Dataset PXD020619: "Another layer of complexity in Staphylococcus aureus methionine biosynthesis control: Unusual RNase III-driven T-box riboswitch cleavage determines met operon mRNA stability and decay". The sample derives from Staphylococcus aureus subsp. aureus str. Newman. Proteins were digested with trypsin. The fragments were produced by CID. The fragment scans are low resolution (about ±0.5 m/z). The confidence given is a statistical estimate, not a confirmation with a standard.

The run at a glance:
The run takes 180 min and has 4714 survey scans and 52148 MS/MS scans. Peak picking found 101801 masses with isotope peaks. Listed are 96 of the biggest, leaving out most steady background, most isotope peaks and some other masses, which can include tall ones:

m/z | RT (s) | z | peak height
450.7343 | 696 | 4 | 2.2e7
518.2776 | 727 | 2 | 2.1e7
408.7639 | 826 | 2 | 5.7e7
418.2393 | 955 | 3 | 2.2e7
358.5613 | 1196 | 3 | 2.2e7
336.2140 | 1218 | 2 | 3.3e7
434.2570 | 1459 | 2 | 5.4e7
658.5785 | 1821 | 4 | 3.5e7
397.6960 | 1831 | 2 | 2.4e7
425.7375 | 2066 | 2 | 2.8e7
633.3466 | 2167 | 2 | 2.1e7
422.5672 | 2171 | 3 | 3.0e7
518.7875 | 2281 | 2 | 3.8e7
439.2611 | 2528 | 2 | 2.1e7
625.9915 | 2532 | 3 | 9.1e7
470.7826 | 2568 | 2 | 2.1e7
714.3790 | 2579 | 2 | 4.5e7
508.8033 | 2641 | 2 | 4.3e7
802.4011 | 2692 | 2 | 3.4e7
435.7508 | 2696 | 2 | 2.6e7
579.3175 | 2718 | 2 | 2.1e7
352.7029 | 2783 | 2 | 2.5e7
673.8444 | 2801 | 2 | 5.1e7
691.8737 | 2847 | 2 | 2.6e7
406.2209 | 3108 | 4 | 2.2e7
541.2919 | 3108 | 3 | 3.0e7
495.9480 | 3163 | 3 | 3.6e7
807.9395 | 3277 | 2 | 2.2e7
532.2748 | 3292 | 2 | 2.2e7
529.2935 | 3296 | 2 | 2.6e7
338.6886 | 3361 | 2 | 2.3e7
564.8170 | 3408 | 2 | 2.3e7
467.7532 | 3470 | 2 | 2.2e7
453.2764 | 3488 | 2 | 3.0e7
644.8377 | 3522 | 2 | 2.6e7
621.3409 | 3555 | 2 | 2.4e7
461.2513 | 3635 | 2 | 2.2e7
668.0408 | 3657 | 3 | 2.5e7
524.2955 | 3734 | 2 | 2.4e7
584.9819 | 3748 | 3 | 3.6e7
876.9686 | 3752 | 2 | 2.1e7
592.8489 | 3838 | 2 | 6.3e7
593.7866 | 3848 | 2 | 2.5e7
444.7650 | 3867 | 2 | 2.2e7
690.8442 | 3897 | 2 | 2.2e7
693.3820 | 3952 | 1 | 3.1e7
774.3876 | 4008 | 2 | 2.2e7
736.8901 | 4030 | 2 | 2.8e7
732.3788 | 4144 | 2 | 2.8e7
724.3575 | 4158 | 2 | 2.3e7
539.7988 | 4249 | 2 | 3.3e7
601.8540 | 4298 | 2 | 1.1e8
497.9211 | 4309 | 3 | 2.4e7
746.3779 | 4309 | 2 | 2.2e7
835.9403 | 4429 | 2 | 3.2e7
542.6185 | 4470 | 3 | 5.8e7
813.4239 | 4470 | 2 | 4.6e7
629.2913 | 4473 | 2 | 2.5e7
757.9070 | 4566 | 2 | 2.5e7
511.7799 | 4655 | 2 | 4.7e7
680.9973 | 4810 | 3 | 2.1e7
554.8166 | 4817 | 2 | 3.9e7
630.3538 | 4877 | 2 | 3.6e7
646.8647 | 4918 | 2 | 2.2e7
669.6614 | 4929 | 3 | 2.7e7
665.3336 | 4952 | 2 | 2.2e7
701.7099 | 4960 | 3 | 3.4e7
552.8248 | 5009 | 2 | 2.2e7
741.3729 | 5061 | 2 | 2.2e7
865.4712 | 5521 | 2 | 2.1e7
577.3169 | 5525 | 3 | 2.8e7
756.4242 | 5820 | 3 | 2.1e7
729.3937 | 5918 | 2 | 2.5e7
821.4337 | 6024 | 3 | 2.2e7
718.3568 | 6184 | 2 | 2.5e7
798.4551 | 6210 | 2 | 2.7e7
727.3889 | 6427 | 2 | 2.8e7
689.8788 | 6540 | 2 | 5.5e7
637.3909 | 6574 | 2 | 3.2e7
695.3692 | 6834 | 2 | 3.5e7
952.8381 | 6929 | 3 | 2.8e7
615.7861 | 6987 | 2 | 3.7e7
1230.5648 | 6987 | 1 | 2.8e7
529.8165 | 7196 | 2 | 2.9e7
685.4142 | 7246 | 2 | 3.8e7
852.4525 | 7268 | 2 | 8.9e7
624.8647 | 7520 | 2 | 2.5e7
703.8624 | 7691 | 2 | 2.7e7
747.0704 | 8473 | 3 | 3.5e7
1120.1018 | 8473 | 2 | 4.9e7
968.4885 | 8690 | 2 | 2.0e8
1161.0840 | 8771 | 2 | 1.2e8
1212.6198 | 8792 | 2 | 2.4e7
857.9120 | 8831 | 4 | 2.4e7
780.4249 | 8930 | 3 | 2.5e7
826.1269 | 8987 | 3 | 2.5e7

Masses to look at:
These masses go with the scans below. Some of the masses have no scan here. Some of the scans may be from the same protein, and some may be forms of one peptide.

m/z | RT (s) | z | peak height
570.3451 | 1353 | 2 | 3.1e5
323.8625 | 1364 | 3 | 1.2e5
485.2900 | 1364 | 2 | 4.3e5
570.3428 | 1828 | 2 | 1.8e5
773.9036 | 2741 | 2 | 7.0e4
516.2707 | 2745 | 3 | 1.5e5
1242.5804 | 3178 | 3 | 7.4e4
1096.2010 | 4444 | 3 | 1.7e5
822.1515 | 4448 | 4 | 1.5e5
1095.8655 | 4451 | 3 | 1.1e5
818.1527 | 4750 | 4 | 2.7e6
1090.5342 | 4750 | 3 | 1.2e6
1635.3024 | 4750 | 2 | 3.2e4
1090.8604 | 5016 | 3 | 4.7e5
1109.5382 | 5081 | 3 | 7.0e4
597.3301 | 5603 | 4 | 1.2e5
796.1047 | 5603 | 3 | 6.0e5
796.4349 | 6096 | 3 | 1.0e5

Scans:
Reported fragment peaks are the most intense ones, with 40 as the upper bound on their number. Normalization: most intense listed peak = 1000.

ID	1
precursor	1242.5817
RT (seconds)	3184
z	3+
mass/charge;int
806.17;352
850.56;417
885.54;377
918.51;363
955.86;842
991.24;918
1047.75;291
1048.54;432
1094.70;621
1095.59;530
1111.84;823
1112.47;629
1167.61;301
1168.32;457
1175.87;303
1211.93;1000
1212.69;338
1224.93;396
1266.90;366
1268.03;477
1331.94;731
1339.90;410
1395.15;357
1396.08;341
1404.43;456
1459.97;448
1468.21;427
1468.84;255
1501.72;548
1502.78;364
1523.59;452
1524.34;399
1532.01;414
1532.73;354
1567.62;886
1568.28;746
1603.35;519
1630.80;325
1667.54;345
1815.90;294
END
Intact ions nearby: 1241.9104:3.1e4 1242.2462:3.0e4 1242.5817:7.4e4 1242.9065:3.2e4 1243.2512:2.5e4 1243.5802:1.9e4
Call: VYEQAAQQQQQAQGANAGQN(+0.98)NDSTVEDAEFKEVK with an M+1 precursor
Estimated probability: 0.30
Lower-ranked matches: VYEQAAQQQQQAQGANAGQNN(+0.98)DSTVEDAEFKEVK with an M+1 precursor, 0.25; VYEQAAQQQQQAQGAN(+0.98)AGQNNDSTVEDAEFKEVK with an M+1 precursor, 0.20; VYEQAAQQQQQ(+0.98)AQGANAGQNNDSTVEDAEFKEVK with an M+1 precursor, 0.05
Source protein: Chaperone protein DnaK (dnaK, A6QHC3), if the peptide is right
Assigned peaks for the leading candidate:
806.17 y14(2+)
850.56 y7
918.51 b8
955.86 y17(2+)
1048.54 y19(2+)
1094.70 y9
1095.59 y9 iso1
1112.47 y21(2+)
1211.93 y23(2+)
1266.90 b24(2+)
1404.43 y26(2+)
1468.21 y27(2+)
1501.72 b13
1502.78 b13 iso1
1567.62 y29(2+)
1603.35 y30(2+)
1667.54 y31(2+)

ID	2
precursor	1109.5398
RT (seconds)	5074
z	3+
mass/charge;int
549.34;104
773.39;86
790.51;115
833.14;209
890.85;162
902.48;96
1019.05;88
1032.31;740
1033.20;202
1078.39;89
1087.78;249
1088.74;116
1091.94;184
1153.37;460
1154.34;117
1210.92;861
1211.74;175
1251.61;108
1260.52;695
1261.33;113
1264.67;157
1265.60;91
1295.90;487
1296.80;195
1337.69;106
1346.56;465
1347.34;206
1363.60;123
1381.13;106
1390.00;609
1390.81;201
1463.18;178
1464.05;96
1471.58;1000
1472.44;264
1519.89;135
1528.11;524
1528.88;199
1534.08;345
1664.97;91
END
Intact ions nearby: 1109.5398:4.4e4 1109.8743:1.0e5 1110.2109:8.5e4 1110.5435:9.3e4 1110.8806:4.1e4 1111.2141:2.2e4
Call: (+57.02)-SQIYSTAVDNQPSVDVHVLQGERPMAADNK
Estimated probability: 0.30
Lower-ranked matches: n/a
Source protein: Chaperone protein DnaK (dnaK, A6QHC3), if the peptide is right
Assigned peaks:
549.34 b4
790.51 b7-H2O
833.14 y15(2+)
890.85 y16(2+)
902.48 y8
1019.05 y28(3+)
1032.31 y19(2+)
1153.37 y21(2+)
1210.92 y22(2+)
1251.61 y23-NH3(2+) or y23-H2O(2+)
1260.52 y23(2+)
1264.67 b11
1265.60 b11 iso1
1295.90 y24(2+)
1346.56 y25(2+)
1390.00 y26(2+)
1471.58 y27(2+)
1528.11 y28(2+)
1534.08 b28(2+)
1664.97 y15

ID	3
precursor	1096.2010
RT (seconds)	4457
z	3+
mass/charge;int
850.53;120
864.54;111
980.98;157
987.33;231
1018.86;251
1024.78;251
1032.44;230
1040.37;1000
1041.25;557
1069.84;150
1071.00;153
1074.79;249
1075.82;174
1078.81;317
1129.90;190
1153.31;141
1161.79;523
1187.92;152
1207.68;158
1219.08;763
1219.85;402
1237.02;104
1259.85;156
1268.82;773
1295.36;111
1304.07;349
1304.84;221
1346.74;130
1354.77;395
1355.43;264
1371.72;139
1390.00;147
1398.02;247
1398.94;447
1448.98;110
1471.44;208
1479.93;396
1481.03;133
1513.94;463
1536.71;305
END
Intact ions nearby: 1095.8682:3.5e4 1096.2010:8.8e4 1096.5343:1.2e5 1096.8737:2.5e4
Call: SQIYSTAVDNQPSVDVHVLQ(+0.98)GERPM(+15.99)AADNK
Estimated probability: 0.55
Lower-ranked matches: SQIYSTAVDNQPSVDVHVLQGERPM(+15.99)AADN(+0.98)K, 0.20
These differ only in where the modification sits.
Source protein: Chaperone protein DnaK (dnaK, A6QHC3), if the peptide is right
Assigned peaks for the leading candidate:
850.53 b8
1024.78 y28(3+)
1040.37 y19(2+)
1161.79 y21(2+)
1207.68 b11
1219.08 y22(2+)
1268.82 y23(2+)
1295.36 y24-H2O(2+)
1304.07 y24(2+)
1346.74 y12
1354.77 y25(2+)
1398.02 y26(2+)
1479.93 y27(2+)
1513.94 b28(2+)
1536.71 y28(2+)

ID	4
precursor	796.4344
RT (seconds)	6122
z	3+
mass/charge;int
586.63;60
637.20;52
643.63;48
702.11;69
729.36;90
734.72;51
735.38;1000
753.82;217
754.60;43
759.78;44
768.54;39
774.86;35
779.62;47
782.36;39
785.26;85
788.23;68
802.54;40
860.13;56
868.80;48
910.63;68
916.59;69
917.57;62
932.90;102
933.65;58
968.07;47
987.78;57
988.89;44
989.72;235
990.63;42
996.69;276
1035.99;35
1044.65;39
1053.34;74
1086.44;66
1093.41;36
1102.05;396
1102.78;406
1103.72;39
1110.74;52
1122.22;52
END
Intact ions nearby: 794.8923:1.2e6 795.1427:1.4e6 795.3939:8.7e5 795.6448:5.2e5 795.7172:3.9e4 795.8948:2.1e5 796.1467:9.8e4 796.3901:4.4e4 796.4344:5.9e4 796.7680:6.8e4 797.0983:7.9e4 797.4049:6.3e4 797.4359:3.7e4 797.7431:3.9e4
Call: GKPQIEVTFDIDKN(+0.98)GIVNVTAK
Estimated probability: 0.35
Lower-ranked matches: GKPQIEVTFDIDKNGIVN(+0.98)VTAK, 0.35
These differ only in where the modification sits.
Source protein: Chaperone protein DnaK (dnaK, A6QHC3), if the peptide is right
Assigned peaks for the leading candidate:
785.26 b14-H2O(2+) or b14-NH3(2+)
916.59 y9
932.90 y17(2+)
1044.65 y10
1102.05 y20(2+)

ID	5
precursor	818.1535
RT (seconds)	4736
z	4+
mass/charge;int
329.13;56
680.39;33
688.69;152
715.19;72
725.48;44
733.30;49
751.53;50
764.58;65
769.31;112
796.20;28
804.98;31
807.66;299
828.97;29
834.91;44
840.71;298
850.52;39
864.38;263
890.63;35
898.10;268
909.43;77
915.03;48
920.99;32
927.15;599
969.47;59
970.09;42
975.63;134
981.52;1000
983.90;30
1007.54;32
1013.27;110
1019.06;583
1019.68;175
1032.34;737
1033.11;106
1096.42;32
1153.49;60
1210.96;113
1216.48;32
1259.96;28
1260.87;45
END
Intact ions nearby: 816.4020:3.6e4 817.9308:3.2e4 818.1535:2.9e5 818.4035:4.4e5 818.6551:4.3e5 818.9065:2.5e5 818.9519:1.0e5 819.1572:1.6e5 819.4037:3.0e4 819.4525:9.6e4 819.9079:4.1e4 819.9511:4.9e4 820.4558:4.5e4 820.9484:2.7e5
Call: SQIYSTAVDNQPSVDVHVLQGERPMAADNK
Estimated probability: 0.90
Lower-ranked matches: n/a
Source protein: Chaperone protein DnaK (dnaK, A6QHC3)
Assigned peaks:
329.13 b3
680.39 b6
688.69 y19(3+)
733.30 b7-H2O
751.53 b7
769.31 y21(3+)
807.66 y22(3+)
840.71 y23(3+)
850.52 b8
864.38 y24(3+)
890.63 y16(2+)
898.10 y25(3+)
927.15 y26(3+)
981.52 y27(3+)
1019.06 y28(3+)
1032.34 y19(2+)
1210.96 y22(2+)
1216.48 y11

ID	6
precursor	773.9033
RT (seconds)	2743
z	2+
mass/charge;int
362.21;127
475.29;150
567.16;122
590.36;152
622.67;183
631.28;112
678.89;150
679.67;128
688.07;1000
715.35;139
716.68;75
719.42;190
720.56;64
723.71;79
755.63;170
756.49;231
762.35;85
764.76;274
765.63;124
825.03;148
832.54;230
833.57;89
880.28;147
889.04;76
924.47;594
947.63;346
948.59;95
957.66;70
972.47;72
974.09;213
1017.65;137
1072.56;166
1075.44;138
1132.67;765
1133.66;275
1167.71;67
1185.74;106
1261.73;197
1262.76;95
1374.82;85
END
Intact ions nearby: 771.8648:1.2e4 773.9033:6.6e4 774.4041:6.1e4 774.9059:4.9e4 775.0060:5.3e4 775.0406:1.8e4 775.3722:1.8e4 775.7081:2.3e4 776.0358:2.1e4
Call: TALEGQDIEDIKSK
Estimated probability: 0.99
Lower-ranked matches: n/a
Source protein: Chaperone protein DnaK (dnaK, A6QHC3)
Assigned peaks:
362.21 y3
475.29 y4
567.16 y10(2+)
590.36 y5
631.28 y11(2+)
678.89 y12-H2O(2+)
688.07 y12(2+)
715.35 b7
719.42 y6
720.56 y6 iso1
723.71 y13(2+)
764.76 p-H2O(2+)
832.54 y7
833.57 y7 iso1
947.63 y8
948.59 y8 iso1
957.66 b9
1072.56 b10
1075.44 y9
1132.67 y10
1133.66 y10 iso1
1167.71 b11-H2O
1185.74 b11
1261.73 y11
1262.76 y11 iso1
1374.82 y12

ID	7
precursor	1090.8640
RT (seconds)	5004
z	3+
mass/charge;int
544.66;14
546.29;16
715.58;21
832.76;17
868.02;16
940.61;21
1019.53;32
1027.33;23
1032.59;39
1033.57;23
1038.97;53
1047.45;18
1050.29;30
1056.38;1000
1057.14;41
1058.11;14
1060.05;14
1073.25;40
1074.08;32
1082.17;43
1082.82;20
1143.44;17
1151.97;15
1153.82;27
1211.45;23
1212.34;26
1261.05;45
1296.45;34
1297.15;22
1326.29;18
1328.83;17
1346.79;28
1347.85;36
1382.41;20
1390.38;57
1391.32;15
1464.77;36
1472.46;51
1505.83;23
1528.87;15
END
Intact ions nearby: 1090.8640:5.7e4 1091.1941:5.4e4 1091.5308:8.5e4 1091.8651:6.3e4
Call: SQIYSTAVDNQPSVDVHVLQ(+0.98)GERPMAADNK
Estimated probability: 0.65
Lower-ranked matches: SQIYSTAVDNQPSVDVHVLQGERPMAADN(+0.98)K, 0.05
These differ only in where the modification sits.
Source protein: Chaperone protein DnaK (dnaK, A6QHC3), if the peptide is right
Assigned peaks for the leading candidate:
715.58 y13(2+)
940.61 y17(2+)
1032.59 y19(2+)
1153.82 y21(2+)
1211.45 y22(2+)
1296.45 y24(2+)
1346.79 y25(2+)
1390.38 y26(2+)
1505.83 b28(2+)

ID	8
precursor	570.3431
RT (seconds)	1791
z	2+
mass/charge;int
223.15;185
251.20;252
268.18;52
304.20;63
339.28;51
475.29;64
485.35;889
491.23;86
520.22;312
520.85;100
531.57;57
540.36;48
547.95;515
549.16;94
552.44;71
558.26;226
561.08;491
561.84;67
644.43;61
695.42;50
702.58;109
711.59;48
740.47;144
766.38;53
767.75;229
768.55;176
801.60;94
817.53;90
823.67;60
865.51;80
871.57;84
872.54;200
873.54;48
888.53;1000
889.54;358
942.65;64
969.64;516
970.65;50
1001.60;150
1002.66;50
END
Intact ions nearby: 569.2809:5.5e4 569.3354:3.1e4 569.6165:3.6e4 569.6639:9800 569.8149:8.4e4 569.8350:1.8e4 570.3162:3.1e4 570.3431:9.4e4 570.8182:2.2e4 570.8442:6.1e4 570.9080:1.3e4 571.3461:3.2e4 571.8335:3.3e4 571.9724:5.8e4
Call: (+57.02)-IPAVQEAVKK
Estimated probability: 0.75
Lower-ranked matches: n/a
Source protein: Chaperone protein DnaK (dnaK, A6QHC3), if the peptide is right
Assigned peaks:
251.20 b2-NH3
268.18 b2
339.28 b3
485.35 y9(2+)
561.08 p-H2O(2+)
695.42 b6
702.58 y6
766.38 b7
801.60 y7
865.51 b8
872.54 y8
873.54 y8 iso1
969.64 y9
970.65 y9 iso1

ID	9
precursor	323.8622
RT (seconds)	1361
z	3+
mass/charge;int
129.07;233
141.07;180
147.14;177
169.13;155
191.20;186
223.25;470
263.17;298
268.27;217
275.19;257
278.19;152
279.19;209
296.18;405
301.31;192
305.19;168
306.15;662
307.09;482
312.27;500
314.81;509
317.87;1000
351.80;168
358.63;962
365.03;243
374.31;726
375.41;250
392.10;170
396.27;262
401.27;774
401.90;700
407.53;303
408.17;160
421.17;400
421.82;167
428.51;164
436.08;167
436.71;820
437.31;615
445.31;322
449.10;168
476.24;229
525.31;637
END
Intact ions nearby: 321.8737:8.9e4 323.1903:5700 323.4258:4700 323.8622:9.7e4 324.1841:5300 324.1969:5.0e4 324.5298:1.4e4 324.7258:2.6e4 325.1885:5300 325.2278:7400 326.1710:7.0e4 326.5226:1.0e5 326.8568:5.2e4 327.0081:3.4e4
Call: PAVQEAVKK
Estimated probability: 0.99
Lower-ranked matches: n/a
Source protein: Chaperone protein DnaK (dnaK, A6QHC3)
Assigned peaks:
141.07 a2
147.14 y1
169.13 b2
223.25 y4(2+)
263.17 b5(2+)
268.27 b3
275.19 y2
317.87 p-H2O(3+)
351.80 y6(2+)
374.31 y3
375.41 y3 iso1
396.27 b4
401.27 y7(2+)
436.71 y8(2+)
445.31 y4
525.31 b5

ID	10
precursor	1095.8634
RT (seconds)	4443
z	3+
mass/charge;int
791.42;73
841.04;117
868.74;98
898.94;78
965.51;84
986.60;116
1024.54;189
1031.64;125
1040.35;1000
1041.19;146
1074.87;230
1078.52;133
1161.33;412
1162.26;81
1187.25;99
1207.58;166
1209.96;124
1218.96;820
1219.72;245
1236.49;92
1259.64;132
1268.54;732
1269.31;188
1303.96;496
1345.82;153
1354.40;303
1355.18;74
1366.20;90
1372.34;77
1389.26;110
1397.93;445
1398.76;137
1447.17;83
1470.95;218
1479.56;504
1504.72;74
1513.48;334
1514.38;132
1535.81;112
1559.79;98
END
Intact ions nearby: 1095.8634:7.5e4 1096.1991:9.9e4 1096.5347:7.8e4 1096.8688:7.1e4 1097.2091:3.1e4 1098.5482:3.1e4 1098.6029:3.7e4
Compared with scan 5, the neutral mass is about 15.98 Da heavier. Shifted by that mass, divided by the ion's charge: scan 5's y16(2+) to 898.94, y19(2+) to 1040.35, y22(2+) to 1218.96, y27(3+) to 986.60, y28(3+) to 1024.54.
Call: SQIYSTAVDNQPSVDVHVLQGERPM(+15.99)AADNK
Estimated probability: 0.90
Lower-ranked matches: n/a
Source protein: Chaperone protein DnaK (dnaK, A6QHC3)
Assigned peaks:
791.42 y14(2+)
841.04 y15(2+)
898.94 y16(2+)
965.51 b9
986.60 y27(3+)
1024.54 y28(3+)
1040.35 y19(2+)
1161.33 y21(2+)
1207.58 b11
1218.96 y22(2+)
1268.54 y23(2+)
1303.96 y24(2+)
1345.82 y12 or y25-NH3(2+)
1354.40 y25(2+)
1397.93 y26(2+)
1479.56 y27(2+)
1513.48 b28(2+)
1535.81 y28(2+)

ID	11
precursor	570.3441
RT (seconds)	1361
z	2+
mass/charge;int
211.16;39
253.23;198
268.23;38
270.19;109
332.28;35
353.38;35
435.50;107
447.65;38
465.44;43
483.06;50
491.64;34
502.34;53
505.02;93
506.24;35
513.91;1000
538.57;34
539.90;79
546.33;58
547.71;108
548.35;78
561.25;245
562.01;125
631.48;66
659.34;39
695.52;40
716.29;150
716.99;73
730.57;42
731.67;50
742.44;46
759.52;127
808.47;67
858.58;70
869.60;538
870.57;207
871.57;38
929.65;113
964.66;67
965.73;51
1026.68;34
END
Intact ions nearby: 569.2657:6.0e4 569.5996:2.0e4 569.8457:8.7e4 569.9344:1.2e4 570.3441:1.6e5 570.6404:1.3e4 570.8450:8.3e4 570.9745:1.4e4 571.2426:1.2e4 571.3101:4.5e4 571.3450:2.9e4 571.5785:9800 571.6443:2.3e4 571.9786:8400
Call: IPAVQEAVK(+57.02)K
Estimated probability: 0.70
Lower-ranked matches: n/a
Source protein: Chaperone protein DnaK (dnaK, A6QHC3), if the peptide is right
Assigned peaks:
211.16 b2
332.28 y2
353.38 a4
465.44 y8(2+)
502.34 y4
505.02 y9-H2O(2+)
513.91 y9(2+)
561.25 p-H2O(2+)
631.48 y5
742.44 y6-NH3
759.52 y6
808.47 b8
858.58 y7
929.65 y8
1026.68 y9

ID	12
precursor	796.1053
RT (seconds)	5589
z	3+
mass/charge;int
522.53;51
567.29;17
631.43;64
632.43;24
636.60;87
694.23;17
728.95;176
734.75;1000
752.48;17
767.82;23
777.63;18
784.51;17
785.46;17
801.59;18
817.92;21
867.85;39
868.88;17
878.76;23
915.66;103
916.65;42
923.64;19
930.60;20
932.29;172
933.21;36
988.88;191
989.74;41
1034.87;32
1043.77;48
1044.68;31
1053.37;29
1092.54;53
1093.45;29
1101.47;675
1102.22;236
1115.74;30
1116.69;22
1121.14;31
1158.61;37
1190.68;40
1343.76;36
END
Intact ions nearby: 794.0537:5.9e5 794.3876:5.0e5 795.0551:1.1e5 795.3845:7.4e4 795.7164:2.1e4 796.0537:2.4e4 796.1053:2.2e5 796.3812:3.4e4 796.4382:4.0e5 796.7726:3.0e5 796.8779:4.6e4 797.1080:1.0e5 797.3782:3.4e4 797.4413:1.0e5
Call: GKPQIEVTFDIDKNGIVNVTAK
Estimated probability: 0.99
Lower-ranked matches: n/a
Source protein: Chaperone protein DnaK (dnaK, A6QHC3)
Assigned peaks:
522.53 y10(2+)
631.43 y6
632.43 y6 iso1
636.60 y12(2+)
734.75 y20(3+)
752.48 b7
767.82 y14(2+)
801.59 y8
817.92 y15(2+)
867.85 y16(2+)
878.76 b16(2+)
915.66 y9
916.65 y9 iso1
932.29 y17(2+)
988.88 y18(2+)
1034.87 b19(2+)
1043.77 y10
1044.68 y10 iso1
1101.47 y20(2+)
1115.74 b10
1116.69 b10 iso1
1158.61 y11
1343.76 b12

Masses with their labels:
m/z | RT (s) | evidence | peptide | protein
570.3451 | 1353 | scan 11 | IPAVQEAVK(+57.02)K (uncertain) | dnaK, if the peptide is right
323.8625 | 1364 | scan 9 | PAVQEAVKK | dnaK
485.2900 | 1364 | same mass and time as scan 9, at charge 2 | PAVQEAVKK | dnaK
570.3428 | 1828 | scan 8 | (+57.02)-IPAVQEAVKK (uncertain) | dnaK, if the peptide is right
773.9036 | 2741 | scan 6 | TALEGQDIEDIKSK | dnaK
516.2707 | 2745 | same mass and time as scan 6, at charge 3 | TALEGQDIEDIKSK | dnaK
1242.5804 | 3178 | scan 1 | VYEQAAQQQQQAQGANAGQN(+0.98)NDSTVEDAEFKEVK with an M+1 precursor (only a guess) | dnaK, if the peptide is right
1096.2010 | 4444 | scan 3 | SQIYSTAVDNQPSVDVHVLQ(+0.98)GERPM(+15.99)AADNK (uncertain) | dnaK, if the peptide is right
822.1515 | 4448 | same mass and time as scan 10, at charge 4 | SQIYSTAVDNQPSVDVHVLQGERPM(+15.99)AADNK | dnaK
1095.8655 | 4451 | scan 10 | SQIYSTAVDNQPSVDVHVLQGERPM(+15.99)AADNK | dnaK
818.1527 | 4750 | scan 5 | SQIYSTAVDNQPSVDVHVLQGERPMAADNK | dnaK
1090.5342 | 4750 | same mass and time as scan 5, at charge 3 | SQIYSTAVDNQPSVDVHVLQGERPMAADNK | dnaK
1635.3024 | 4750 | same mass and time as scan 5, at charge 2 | SQIYSTAVDNQPSVDVHVLQGERPMAADNK | dnaK
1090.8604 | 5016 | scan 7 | SQIYSTAVDNQPSVDVHVLQ(+0.98)GERPMAADNK (uncertain) | dnaK, if the peptide is right
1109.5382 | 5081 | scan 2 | (+57.02)-SQIYSTAVDNQPSVDVHVLQGERPMAADNK (only a guess) | dnaK, if the peptide is right
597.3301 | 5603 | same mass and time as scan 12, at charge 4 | GKPQIEVTFDIDKNGIVNVTAK | dnaK
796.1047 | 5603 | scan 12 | GKPQIEVTFDIDKNGIVNVTAK | dnaK
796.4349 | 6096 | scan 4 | GKPQIEVTFDIDKN(+0.98)GIVNVTAK (only a guess) | dnaK, if the peptide is right

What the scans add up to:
- Scans 5, 6, 9, 10 and 12: 4 peptides of Chaperone protein DnaK (dnaK, A6QHC3). These scans cover residues 317-325, 393-422, 438-459 and 544-557 of its 610 residues. Scans 1, 2, 3, 4, 7, 8 and 11 may belong here too.